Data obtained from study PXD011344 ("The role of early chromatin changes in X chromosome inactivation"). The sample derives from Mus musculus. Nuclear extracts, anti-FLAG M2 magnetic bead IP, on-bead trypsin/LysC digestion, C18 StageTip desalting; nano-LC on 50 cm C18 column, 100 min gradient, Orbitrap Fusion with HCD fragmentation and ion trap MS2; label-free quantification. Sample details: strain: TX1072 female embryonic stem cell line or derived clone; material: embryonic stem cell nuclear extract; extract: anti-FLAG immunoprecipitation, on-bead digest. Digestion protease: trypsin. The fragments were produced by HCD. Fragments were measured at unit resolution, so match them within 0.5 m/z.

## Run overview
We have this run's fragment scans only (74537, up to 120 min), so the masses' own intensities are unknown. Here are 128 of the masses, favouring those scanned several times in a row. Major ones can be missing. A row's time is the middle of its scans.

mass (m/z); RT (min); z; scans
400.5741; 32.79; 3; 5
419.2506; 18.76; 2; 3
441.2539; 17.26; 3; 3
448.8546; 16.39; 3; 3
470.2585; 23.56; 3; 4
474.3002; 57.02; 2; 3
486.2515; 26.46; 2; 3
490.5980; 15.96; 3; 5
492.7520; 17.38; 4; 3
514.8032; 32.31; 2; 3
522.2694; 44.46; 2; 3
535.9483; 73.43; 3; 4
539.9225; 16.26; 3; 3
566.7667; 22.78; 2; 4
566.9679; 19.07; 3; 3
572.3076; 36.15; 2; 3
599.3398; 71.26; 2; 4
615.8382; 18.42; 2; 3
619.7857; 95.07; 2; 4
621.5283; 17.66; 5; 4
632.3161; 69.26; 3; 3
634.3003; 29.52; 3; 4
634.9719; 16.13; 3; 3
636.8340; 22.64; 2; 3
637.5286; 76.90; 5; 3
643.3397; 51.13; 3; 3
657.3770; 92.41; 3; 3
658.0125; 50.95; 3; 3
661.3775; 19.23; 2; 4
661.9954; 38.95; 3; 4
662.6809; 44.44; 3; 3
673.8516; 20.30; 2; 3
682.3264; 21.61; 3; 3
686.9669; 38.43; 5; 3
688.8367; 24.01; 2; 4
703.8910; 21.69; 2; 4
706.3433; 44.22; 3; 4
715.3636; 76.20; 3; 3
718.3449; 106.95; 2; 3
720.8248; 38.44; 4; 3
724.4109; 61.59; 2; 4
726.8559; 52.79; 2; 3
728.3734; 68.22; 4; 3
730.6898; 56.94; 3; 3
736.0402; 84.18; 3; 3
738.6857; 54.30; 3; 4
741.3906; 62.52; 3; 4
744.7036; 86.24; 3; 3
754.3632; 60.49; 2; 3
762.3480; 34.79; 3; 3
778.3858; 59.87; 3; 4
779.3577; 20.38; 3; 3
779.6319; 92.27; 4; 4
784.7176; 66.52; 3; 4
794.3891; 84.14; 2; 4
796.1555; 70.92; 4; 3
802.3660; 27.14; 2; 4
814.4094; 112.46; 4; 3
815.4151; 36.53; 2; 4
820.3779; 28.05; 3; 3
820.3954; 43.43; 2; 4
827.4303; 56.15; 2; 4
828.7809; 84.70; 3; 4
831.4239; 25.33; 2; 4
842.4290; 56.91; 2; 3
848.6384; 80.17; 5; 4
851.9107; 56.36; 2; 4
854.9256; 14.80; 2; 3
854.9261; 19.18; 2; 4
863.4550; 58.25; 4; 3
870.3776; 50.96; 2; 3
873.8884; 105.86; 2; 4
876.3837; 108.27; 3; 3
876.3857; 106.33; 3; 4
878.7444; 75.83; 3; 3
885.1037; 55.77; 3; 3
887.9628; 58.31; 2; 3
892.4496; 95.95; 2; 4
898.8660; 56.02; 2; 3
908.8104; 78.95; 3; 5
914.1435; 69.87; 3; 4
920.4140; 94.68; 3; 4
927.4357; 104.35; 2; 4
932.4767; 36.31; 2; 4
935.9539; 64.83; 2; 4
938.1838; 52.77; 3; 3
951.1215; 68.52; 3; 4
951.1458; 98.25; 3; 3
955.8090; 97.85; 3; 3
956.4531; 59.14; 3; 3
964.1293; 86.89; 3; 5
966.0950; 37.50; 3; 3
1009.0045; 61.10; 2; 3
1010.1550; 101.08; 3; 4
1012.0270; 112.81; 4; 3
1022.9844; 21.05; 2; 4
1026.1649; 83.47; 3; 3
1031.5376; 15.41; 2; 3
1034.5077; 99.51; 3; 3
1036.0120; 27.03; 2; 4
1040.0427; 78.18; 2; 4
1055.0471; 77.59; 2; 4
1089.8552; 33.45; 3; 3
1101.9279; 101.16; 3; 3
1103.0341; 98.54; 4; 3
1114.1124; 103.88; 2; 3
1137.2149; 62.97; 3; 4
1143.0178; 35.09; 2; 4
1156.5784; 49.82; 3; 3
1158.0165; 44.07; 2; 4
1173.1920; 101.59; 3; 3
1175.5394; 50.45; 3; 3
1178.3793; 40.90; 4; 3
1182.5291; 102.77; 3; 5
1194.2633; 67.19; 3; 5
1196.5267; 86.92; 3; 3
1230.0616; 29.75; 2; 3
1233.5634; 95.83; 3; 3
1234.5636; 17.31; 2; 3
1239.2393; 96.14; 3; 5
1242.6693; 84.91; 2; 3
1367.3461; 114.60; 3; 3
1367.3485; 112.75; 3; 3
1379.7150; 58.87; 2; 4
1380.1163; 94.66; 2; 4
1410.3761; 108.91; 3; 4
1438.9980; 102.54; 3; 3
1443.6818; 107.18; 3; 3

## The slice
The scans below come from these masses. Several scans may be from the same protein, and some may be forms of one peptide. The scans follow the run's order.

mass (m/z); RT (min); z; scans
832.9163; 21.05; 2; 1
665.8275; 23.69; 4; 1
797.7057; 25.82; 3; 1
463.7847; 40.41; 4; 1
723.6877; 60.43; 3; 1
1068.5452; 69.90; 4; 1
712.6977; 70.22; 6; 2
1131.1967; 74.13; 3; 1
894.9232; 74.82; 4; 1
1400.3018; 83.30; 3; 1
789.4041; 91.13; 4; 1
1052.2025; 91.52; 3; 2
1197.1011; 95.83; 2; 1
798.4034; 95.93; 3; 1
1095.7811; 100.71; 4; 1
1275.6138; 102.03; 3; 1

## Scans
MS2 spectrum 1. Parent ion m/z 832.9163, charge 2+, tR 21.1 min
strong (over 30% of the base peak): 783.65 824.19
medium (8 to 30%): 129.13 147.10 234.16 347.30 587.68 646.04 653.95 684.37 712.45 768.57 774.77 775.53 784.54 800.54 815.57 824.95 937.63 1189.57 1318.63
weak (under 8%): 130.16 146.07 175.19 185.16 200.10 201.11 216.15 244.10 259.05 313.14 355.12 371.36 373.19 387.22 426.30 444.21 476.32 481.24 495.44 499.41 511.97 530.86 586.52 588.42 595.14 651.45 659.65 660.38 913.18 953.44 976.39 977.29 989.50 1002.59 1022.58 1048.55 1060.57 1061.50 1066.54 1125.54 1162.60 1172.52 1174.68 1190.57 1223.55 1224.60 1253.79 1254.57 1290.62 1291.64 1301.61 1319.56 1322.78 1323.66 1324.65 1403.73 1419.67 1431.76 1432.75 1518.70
Peaks accounted for:
147.10  y1
234.16  y2
347.30  y3
476.32  y4
953.44  y8
1066.54  y9
712.45  b6
989.50  b8
1060.57  b9
1189.57  b10
1318.63  b11
1431.76  b12
129.13  y1-H2O
216.15  y2-H2O
1048.55  y9-H2O
1172.52  b10-NH3
1301.61  b11-NH3
371.36  a3
684.37  a6
1290.62  a11
1403.73  a12
824.19  precursor-H2O(2+)
1061.50  b9 13C
1190.57  b10 13C
1319.56  b11 13C
1432.75  b12 13C
Best candidate: QRNEALYNAEELSK
Estimated probability: 0.95

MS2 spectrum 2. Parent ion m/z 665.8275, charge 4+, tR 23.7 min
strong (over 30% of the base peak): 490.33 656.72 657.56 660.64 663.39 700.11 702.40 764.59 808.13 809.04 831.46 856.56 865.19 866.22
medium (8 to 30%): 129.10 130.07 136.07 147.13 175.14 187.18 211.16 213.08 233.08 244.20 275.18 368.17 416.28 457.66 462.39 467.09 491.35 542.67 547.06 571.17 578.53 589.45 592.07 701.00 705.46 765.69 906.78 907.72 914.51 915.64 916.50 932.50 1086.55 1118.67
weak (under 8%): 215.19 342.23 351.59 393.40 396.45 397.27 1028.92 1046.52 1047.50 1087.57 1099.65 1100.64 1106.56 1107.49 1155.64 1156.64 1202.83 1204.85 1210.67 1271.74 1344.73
Peaks accounted for:
175.14  y1
416.28  y3
705.46  y6
1155.64  y10
578.53  y10(2+)
656.72  y11(2+)
700.11  y12(2+)
764.59  y13(2+)
808.13  y14(2+)
865.19  y15(2+)
915.64  y16(2+)
490.33  b4
702.40  b6
351.59  b6(2+)
831.46  b7
932.50  b8
1046.52  b9
467.09  y12(3+) or b8(2+)
914.51  b16(2+) or b8-H2O
136.07  Imm-Y
491.35  b4 13C
1047.50  b9 13C
1156.64  y10 13C
Best candidate: LRGYPDETNSESRPPQQSCVLQR
Estimated probability: 0.99

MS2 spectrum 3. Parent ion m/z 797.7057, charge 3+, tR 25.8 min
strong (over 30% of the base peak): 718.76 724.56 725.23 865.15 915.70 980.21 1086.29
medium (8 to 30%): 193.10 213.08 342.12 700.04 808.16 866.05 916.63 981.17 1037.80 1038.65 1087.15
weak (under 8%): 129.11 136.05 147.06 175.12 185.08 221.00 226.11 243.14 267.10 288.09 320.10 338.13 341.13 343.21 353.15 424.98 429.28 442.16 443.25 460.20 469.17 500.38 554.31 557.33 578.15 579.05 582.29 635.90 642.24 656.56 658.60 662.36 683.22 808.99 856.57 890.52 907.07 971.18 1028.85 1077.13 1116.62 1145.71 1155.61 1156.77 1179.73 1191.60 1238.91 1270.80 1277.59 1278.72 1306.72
Relative to scan 2, the neutral mass is about 269.19 Da lighter. Recurring here: that scan's y1, y10, y11(2+), y12(2+), y14(2+), y15(2+) and y16(2+). Moved by the same mass: that scan's b4 to 221.00 (b2 here).
Peaks accounted for:
175.12  y1
353.15  y6(2+)
1155.61  y10
656.56  y11(2+)
700.04  y12(2+)
808.16  y14(2+)
865.15  y15(2+)
915.70  y16(2+)
980.21  y17(2+)
1037.80  y18(2+)
1086.29  y19(2+)
724.56  y19(3+)
221.00  b2
193.10  a2
136.05  Imm-Y
Best candidate: GYPDETNSESRPPQQSCVLQR
Estimated probability: 0.99

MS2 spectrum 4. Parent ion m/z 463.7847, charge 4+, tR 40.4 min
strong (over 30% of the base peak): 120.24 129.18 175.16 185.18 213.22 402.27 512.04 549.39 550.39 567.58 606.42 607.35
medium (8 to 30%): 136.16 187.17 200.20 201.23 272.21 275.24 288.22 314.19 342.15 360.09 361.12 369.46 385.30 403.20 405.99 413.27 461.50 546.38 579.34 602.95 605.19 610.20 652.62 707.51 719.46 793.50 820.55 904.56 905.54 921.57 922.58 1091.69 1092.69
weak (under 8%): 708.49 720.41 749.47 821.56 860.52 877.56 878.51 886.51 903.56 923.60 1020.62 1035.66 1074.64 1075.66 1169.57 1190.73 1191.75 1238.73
Peaks accounted for:
175.16  y1
288.22  y2
402.27  y3
549.39  y4
275.24  y4(2+)
606.42  y5
719.46  y6
1169.57  y11
820.55  y15(2+)
213.22  b2
314.19  b3
342.15  b6(2+)
877.56  b8
567.58  b11(2+)
652.62  b13(2+)
385.30  y3-NH3
185.18  a2
120.24  Imm-F
403.20  y3 13C
550.39  y4 13C
607.35  y5 13C
720.41  y6 13C
Best candidate: IVTLKKPPGAQLGFNIR
Estimated probability: 0.99

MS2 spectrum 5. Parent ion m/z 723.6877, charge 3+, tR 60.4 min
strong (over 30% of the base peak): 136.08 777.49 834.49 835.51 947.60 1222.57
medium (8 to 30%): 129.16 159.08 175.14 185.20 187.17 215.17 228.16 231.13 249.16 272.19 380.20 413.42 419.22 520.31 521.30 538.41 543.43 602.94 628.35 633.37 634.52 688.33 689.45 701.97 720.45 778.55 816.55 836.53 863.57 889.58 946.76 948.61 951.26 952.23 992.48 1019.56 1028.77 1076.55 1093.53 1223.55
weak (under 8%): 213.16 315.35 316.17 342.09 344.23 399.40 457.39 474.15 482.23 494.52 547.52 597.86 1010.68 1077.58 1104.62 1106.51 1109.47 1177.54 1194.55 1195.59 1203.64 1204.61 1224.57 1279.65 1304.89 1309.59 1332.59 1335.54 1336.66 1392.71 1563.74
Peaks accounted for:
175.14  y1
272.19  y2
419.22  y3
520.31  y4
633.37  y5
720.45  y6
777.49  y7
834.49  y8
947.60  y9
1076.55  y10
1177.54  y11
889.58  y16(2+)
1028.77  y18(2+)
863.57  b7
992.48  b8
1093.53  b9
547.52  b9(2+)
1222.57  b10
1335.54  b11
1392.71  b12
1019.56  y18-H2O(2+)
538.41  b9-H2O(2+)
1204.61  b10-H2O
602.94  b10-H2O(2+)
249.16  a2
816.55  b15-H2O(2+) or y8-H2O
136.08  Imm-Y
521.30  y4 13C
778.55  y7 13C
835.51  y8 13C
948.61  y9 13C
1077.58  y10 13C
1223.55  b10 13C
1336.66  b11 13C
Best candidate: LYDDRAEETELGGSLTFPR
Estimated probability: 0.99

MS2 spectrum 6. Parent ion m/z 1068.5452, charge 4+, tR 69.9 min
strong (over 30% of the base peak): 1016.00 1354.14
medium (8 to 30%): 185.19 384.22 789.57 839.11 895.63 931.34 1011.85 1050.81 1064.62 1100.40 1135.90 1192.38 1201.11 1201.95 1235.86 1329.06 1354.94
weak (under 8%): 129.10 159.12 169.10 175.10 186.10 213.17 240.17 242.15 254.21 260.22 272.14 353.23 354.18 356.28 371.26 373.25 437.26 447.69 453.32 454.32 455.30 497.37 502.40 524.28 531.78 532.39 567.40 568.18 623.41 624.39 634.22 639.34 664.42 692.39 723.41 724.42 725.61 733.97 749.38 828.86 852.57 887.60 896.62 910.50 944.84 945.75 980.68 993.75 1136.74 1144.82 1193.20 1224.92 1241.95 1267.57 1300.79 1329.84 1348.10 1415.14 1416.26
Peaks accounted for:
260.22  y2
373.25  y3
502.40  y4
887.60  y8
1050.81  y18(2+)
1100.40  y19(2+)
1135.90  y20(2+)
213.17  b2
531.78  b10(2+)
895.63  b17(2+)
1201.11  b23(2+)
129.10  y1-H2O
242.15  y2-H2O
356.28  y3-NH3
185.19  a2
1192.38  y21(2+) or b23-H2O(2+)
1354.14  y37(3+) or y24-H2O(2+)
Best candidate: VIPDSDAHRAGLQEGDQVLAVNDVDFQDIEHSKAVEILK
Estimated probability: 0.90

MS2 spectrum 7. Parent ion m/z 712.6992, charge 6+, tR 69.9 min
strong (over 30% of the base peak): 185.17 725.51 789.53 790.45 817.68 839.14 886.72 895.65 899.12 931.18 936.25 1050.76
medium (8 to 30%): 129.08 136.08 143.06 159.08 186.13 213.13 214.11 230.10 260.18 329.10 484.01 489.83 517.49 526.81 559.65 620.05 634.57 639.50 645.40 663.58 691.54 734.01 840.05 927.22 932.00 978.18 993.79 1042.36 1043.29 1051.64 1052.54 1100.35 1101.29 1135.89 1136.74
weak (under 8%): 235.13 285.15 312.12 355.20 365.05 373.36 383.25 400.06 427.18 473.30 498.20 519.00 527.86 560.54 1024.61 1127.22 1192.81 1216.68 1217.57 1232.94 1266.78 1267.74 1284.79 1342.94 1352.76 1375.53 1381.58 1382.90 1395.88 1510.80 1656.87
The same neutral mass as scan 6, at another charge and at about the same time. The peaks in common include scan 6's b2, b17(2+), y2, y3, y18(2+), y19(2+) and y20(2+).
Peaks accounted for:
260.18  y2
373.36  y3
1024.61  y9
1266.78  y11
691.54  y12(2+)
1656.87  y14
886.72  y15(2+)
936.25  y16(2+)
993.79  y17(2+)
1050.76  y18(2+)
1100.35  y19(2+)
734.01  y19(3+)
1135.89  y20(2+)
213.13  b2
895.65  b17(2+)
129.08  y1-H2O
355.20  y3-H2O
1382.90  y25-H2O(2+)
185.17  a2
1267.74  y11 13C
Best candidate: VIPDSDAHRAGLQEGDQVLAVNDVDFQDIEHSKAVEILK
Estimated probability: 0.90

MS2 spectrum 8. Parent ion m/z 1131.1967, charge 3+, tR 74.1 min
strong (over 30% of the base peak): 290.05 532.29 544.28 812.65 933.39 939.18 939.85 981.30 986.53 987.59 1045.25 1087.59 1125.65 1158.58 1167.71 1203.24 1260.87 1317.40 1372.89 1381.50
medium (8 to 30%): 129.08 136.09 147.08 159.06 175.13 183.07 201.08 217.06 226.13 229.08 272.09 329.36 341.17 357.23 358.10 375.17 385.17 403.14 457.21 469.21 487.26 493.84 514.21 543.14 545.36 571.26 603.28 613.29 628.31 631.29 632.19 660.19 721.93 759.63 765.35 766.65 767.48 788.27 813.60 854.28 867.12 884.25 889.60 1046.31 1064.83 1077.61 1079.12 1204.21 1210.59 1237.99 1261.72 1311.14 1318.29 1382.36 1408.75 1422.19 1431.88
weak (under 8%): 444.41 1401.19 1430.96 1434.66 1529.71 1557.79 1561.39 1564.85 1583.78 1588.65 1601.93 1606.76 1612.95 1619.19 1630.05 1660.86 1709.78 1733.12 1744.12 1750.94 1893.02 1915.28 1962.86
Peaks accounted for:
487.26  y4
544.28  y5
788.27  y7
889.60  y8
986.53  y9
493.84  y9(2+)
1087.59  y10
1158.58  y11
867.12  y16(2+)
981.30  y18(2+)
1045.25  y19(2+)
1167.71  y21(2+)
1203.24  y22(2+)
1260.87  y23(2+)
1317.40  y24(2+)
1381.50  y25(2+)
1430.96  y26(2+)
290.05  b3
403.14  b4
532.29  b5
631.29  b6
765.35  b14(2+)
469.21  y4-H2O
272.09  b3-H2O
385.17  b4-H2O
514.21  b5-H2O
613.29  b6-H2O
147.08  a2
375.17  a4
603.28  a6
175.13  y1 or b2
545.36  y5 13C
987.59  y9 13C
Best candidate: SSDLEVQLDANMKPMPFNSEATPTEDGAQLR
Estimated probability: 0.99

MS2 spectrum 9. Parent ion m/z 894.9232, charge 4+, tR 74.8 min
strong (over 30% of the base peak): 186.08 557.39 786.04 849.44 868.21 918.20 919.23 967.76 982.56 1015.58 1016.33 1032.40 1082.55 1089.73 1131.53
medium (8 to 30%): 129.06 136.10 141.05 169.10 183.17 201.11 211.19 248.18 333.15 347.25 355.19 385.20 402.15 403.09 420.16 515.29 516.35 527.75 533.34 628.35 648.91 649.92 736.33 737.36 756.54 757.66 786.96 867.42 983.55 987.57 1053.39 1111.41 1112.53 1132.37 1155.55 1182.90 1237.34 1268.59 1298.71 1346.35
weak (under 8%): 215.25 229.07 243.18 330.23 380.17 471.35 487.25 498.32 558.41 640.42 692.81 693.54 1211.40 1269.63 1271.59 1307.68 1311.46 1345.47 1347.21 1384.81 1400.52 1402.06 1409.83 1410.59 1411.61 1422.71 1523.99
Peaks accounted for:
248.18  y2
347.25  y3
557.39  y5
756.54  y7
1271.59  y11
1384.81  y12
692.81  y12(2+)
786.04  y14(2+)
918.20  y16(2+)
967.76  y17(2+)
1089.73  y19(2+)
1155.55  y20(2+)
1345.47  y23(2+)
1409.83  y24(2+)
1015.58  y26(3+)
1053.39  y27(3+)
1082.55  y28(3+)
1131.53  y29(3+)
186.08  b2
333.15  b3
420.16  b4
533.34  b5
380.17  b7(2+)
1268.59  b11
129.06  y1-H2O
330.23  y3-NH3
169.10  b2-NH3
402.15  b4-H2O
515.29  b5-H2O
867.42  y15(2+) or y8-H2O
1032.40  y18(2+) or b18(2+)
136.10  Imm-Y
558.41  y5 13C
1269.63  b11 13C
Best candidate: ANFSLPEKCDYMDEVTYGELEKEEAQPIVTK
Estimated probability: 0.98

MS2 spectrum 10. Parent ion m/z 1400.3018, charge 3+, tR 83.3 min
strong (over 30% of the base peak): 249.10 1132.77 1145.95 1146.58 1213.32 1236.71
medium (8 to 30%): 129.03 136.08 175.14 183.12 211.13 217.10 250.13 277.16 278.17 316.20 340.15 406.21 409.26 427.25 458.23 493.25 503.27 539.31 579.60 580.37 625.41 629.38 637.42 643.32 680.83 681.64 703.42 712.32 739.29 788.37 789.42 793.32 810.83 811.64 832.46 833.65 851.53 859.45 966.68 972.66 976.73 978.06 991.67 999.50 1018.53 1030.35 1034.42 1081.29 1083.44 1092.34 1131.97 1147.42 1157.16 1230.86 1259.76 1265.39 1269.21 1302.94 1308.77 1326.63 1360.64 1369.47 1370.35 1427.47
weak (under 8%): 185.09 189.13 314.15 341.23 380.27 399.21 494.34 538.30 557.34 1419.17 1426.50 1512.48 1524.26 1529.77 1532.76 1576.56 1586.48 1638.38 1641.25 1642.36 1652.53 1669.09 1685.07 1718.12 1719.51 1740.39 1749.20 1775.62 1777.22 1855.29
Peaks accounted for:
175.14  y1
380.27  y6(2+)
637.42  y10(2+)
1360.64  y11
680.83  y11(2+)
810.83  y13(2+)
976.73  y16(2+)
1269.21  y21(2+)
1369.47  y23(2+)
1426.50  y24(2+)
277.16  b2
406.21  b3
493.25  b4
703.42  b6
832.46  b7
249.10  a2
136.08  Imm-Y
Best candidate: YIESPLESESPNDSLILEDDSEDFISDNREENQNVR selected as M+1
Estimated probability: 0.20
Next best: YIESPLESESPN[Deamidated]DSLILEDDSEDFISDNREENQNVR (prob. 0.10); YIESPLESESPNDSLILEDDSEDFISDNREENQ[Deamidated]NVR (prob. 0.05); YIESPLESESPNDSLILEDDSEDFISDN[Deamidated]REENQNVR (prob. 0.05)

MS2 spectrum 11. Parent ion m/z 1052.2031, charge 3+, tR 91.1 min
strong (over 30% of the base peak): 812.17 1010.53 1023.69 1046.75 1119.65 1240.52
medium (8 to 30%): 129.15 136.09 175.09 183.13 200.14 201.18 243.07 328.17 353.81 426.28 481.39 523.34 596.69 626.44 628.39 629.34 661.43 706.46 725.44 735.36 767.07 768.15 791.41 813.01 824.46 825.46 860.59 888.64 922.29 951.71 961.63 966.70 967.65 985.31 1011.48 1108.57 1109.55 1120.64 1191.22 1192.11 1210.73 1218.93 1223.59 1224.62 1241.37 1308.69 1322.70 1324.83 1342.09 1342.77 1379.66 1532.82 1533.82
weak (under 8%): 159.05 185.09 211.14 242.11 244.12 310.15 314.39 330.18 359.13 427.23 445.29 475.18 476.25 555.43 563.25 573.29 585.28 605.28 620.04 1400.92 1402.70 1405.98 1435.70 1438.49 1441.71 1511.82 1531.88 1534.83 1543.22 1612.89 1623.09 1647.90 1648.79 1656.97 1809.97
Peaks accounted for:
175.09  y1
475.18  y4
661.43  y6
824.46  y7
1010.53  y8
1109.55  y9
1223.59  y10
1322.70  y11
1435.70  y12
1532.82  y13
767.07  y13(2+)
1647.90  y14
888.64  y15(2+)
1210.73  y21(2+)
563.25  b4
735.36  b6
961.63  b8
481.39  b8(2+)
1108.57  b9
605.28  b10(2+)
1308.69  b11
1379.66  b12
812.17  b14(2+)
860.59  b15(2+)
966.70  b17(2+)
1023.69  b18(2+)
136.09  Imm-Y
159.05  Imm-W
1011.48  y8 13C
1224.62  y10 13C
1533.82  y13 13C
Best candidate: YNREGDLLFTVAKDPIVNVWYSVNGER
Estimated probability: 0.99

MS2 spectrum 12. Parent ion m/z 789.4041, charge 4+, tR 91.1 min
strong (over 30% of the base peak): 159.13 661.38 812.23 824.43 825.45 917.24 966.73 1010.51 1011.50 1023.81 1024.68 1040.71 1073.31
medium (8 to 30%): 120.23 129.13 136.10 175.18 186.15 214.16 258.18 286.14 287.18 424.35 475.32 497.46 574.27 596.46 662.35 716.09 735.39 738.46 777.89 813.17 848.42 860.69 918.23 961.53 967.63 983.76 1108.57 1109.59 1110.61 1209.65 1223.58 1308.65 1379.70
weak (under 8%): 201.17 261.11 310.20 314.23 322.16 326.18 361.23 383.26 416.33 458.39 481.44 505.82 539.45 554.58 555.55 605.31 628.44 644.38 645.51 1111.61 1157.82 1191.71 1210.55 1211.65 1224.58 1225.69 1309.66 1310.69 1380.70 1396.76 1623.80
Same neutral mass as scan 11, at another charge and at about the same time. Recurring here: scan 11's b18(2+), y1, y4, y6, y7, y8, y9 and y10.
Peaks accounted for:
175.18  y1
361.23  y3
475.32  y4
574.27  y5
661.38  y6
824.43  y7
1010.51  y8
505.82  y8(2+)
1109.59  y9
1223.58  y10
735.39  b6
848.42  b7
961.53  b8
481.44  b8(2+)
1108.57  b9
1209.65  b10
605.31  b10(2+)
1308.65  b11
1379.70  b12
812.23  b14(2+)
860.69  b15(2+)
917.24  b16(2+)
966.73  b17(2+)
1023.81  b18(2+)
1073.31  b19(2+)
716.09  b19(3+)
777.89  b20(3+)
286.14  y2-H2O
644.38  y6-NH3
261.11  b2-NH3
416.33  b3-H2O
1191.71  b10-H2O
596.46  b10-H2O(2+)
120.23  Imm-F
136.10  Imm-Y
159.13  Imm-W
662.35  y6 13C
825.45  y7 13C
1011.50  y8 13C
1110.61  y9 13C
1210.55  b10 13C
1224.58  y10 13C
1309.66  b11 13C
1380.70  b12 13C
Best candidate: YNREGDLLFTVAKDPIVNVWYSVNGER
Estimated probability: 0.99

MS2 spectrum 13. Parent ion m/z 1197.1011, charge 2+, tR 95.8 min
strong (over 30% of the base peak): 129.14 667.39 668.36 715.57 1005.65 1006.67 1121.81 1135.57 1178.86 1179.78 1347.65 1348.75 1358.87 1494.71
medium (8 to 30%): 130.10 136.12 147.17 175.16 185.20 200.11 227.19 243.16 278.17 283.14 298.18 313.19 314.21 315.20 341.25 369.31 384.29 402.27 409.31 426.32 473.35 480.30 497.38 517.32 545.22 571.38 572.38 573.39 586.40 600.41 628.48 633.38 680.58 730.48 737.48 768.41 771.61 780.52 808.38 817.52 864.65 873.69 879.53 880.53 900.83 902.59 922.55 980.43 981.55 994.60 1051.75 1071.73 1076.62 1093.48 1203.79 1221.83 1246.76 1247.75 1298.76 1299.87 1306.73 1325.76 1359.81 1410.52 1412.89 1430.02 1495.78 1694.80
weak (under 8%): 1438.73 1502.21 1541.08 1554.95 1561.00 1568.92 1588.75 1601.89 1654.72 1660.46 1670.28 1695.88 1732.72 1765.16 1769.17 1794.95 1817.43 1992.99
Peaks accounted for:
175.16  y1
402.27  y3
517.32  y4
730.48  y6
1135.57  y10
1347.65  y12
1494.71  y13
1694.80  y15
227.19  b2
298.18  b3
426.32  b4
497.38  b5
600.41  b6
384.29  y3-H2O
409.31  b4-NH3
480.30  b5-NH3
768.41  b8-H2O
572.38  a6
1348.75  y12 13C
1495.78  y13 13C
1695.88  y15 13C
Best candidate: LIAQACVSIFPDSGNFNVDNIR
Estimated probability: 0.99

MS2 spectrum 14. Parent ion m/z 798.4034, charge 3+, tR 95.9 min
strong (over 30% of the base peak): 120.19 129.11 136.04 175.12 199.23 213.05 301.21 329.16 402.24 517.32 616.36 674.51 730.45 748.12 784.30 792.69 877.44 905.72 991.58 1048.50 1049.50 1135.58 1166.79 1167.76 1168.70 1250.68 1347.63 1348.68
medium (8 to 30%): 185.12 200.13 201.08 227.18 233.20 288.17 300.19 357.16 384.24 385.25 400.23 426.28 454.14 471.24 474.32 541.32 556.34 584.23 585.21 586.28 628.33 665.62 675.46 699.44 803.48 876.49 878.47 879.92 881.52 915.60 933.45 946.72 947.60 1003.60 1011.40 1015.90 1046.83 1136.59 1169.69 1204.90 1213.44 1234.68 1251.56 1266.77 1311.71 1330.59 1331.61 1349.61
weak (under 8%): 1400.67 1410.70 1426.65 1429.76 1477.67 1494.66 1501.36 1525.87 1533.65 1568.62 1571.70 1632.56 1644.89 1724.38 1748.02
The same neutral mass as scan 13, in a different charge state and at about the same time. The peaks in common include scan 13's b4, y1, y3, y4, y6, y10, y12 and y13.
Peaks accounted for:
175.12  y1
288.17  y2
402.24  y3
517.32  y4
616.36  y5
730.45  y6
877.44  y7
991.58  y8
1048.50  y9
1135.58  y10
1250.68  y11
1347.63  y12
674.51  y12(2+)
1494.66  y13
748.12  y13(2+)
227.18  b2
426.28  b4
699.44  b7
384.24  y3-H2O
1330.59  y12-NH3
1477.67  y13-NH3
881.52  b9-H2O
199.23  a2
792.69  precursor-H2O(3+)
120.19  Imm-F
878.47  y7 13C
1136.59  y10 13C
1251.56  y11 13C
1331.61  y12-NH3 13C
1348.68  y12 13C
Best candidate: LIAQACVSIFPDSGNFNVDNIR
Estimated probability: 0.99

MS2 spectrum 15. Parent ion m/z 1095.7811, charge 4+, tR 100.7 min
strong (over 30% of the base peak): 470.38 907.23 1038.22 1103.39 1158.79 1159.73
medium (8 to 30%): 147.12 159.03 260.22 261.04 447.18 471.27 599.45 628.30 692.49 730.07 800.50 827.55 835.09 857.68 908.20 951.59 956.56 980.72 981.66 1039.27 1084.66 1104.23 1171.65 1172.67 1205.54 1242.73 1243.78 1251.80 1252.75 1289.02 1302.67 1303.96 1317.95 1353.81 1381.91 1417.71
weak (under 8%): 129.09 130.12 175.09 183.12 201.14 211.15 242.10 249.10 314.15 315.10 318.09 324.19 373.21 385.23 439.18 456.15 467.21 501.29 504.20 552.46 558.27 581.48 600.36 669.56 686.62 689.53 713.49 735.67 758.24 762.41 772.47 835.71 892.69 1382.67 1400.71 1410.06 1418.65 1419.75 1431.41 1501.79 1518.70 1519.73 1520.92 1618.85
Peaks accounted for:
147.12  y1
260.22  y2
470.38  y4
599.45  y5
827.55  y7
956.56  y8
1084.66  y9
1171.65  y10
1302.67  y11
1417.71  y12
1518.70  y13
242.10  b3
762.41  b8
800.50  b15(2+)
857.68  b16(2+)
907.23  b17(2+)
980.72  b18(2+)
1038.22  b19(2+)
692.49  b19(3+)
730.07  b20(3+)
1158.79  b21(2+)
1251.80  b22(2+)
835.09  b22(3+)
1431.41  b25(2+)
1303.96  b34(3+)
129.09  y1-H2O
130.12  y1-NH3
581.48  y5-H2O
1400.71  y12-NH3
1501.79  y13-NH3
1242.73  b22-H2O(2+)
1381.91  b24(2+) or y23-H2O(2+)
159.03  Imm-W
471.27  y4 13C
600.36  y5 13C
1172.67  y10 13C
1418.65  y12 13C
1519.73  y13 13C
Best candidate: AAVAAHIQEVTHNQENVFDLQWMEVTDMSQEDIEPLLK selected as M+1
Estimated probability: 0.85

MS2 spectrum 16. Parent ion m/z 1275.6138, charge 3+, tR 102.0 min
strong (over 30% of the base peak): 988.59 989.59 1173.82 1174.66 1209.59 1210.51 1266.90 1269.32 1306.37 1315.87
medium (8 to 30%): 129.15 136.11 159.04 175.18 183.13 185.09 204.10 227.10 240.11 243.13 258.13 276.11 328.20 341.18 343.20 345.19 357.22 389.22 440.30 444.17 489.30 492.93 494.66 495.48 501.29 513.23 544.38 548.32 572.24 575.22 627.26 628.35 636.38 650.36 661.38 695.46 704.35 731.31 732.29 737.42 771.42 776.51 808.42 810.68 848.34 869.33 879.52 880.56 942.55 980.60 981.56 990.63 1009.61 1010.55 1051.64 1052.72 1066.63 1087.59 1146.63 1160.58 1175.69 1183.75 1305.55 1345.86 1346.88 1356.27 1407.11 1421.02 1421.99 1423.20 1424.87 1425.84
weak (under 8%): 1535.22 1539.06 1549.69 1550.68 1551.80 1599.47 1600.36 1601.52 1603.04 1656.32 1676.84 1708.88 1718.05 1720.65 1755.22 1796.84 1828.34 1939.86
Peaks accounted for:
175.18  y1
548.32  y5
661.38  y6
776.51  y7
988.59  y9
1087.59  y10
544.38  y10(2+)
1173.82  y22(2+)
1209.59  y23(2+)
1315.87  y25(2+)
1424.87  y27(2+)
1183.75  y33(3+)
276.11  b3
636.38  b6
848.34  b8
258.13  b3-H2O
389.22  b4-H2O
731.31  b7-H2O
1269.32  precursor-H2O(3+)
159.04  Imm-W
989.59  y9 13C
Best candidate: SSTMNDLVQSMVLAGGQWTGSTENLEVPDDISTGKR selected as M+1
Estimated probability: 0.70
Next best: SSTMNDLVQ[Deamidated]SMVLAGGQWTGSTENLEVPDDISTGKR (prob. 0.15); SSTMNDLVQSMVLAGGQ[Deamidated]WTGSTENLEVPDDISTGKR (prob. 0.05)

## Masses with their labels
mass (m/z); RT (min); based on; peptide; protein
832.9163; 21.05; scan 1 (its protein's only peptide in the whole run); QRNEALYNAEELSK; Ccdc18 (rests on one peptide)
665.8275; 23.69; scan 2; LRGYPDETNSESRPPQQSCVLQR; Nsrp1
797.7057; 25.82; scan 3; GYPDETNSESRPPQQSCVLQR; Nsrp1
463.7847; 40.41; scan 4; IVTLKKPPGAQLGFNIR; Pdzd11
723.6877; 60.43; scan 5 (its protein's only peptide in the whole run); LYDDRAEETELGGSLTFPR; Kif24 (rests on one peptide)
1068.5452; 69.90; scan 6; VIPDSDAHRAGLQEGDQVLAVNDVDFQDIEHSKAVEILK; Pdzd11
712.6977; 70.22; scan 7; VIPDSDAHRAGLQEGDQVLAVNDVDFQDIEHSKAVEILK; Pdzd11
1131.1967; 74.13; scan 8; SSDLEVQLDANMKPMPFNSEATPTEDGAQLR; Fastkd5
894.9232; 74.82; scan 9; ANFSLPEKCDYMDEVTYGELEKEEAQPIVTK; Hnrnpul2
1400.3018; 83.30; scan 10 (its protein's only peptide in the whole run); YIESPLESESPNDSLILEDDSEDFISDNREENQNVR selected as M+1 (only a guess); Mphosph8, if the peptide is right (rests on one peptide)
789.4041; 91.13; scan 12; YNREGDLLFTVAKDPIVNVWYSVNGER; Eif3i
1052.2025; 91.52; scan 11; YNREGDLLFTVAKDPIVNVWYSVNGER; Eif3i
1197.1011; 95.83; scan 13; LIAQACVSIFPDSGNFNVDNIR; Cct8
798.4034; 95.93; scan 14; LIAQACVSIFPDSGNFNVDNIR; Cct8
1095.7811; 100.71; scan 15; AAVAAHIQEVTHNQENVFDLQWMEVTDMSQEDIEPLLK selected as M+1; Ccdc88a
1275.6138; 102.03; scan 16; SSTMNDLVQSMVLAGGQWTGSTENLEVPDDISTGKR selected as M+1 (uncertain); a variant or close relative of Ccdc88a

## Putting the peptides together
- Scans 2 and 3: 2 peptides of Nuclear speckle splicing regulatory protein 1 (Nsrp1, Q5NCR9). These scans cover residues 213-235 of its 542 residues.
- Scans 4, 6 and 7: 2 peptides of PDZ domain-containing protein 11 (Pdzd11, Q9CZG9). These scans cover residues 47-63 and 77-115 of its 140 residues.
- Scans 15 and 16: 2 peptides of Girdin (Ccdc88a, Q5SNZ0) or of its close relatives.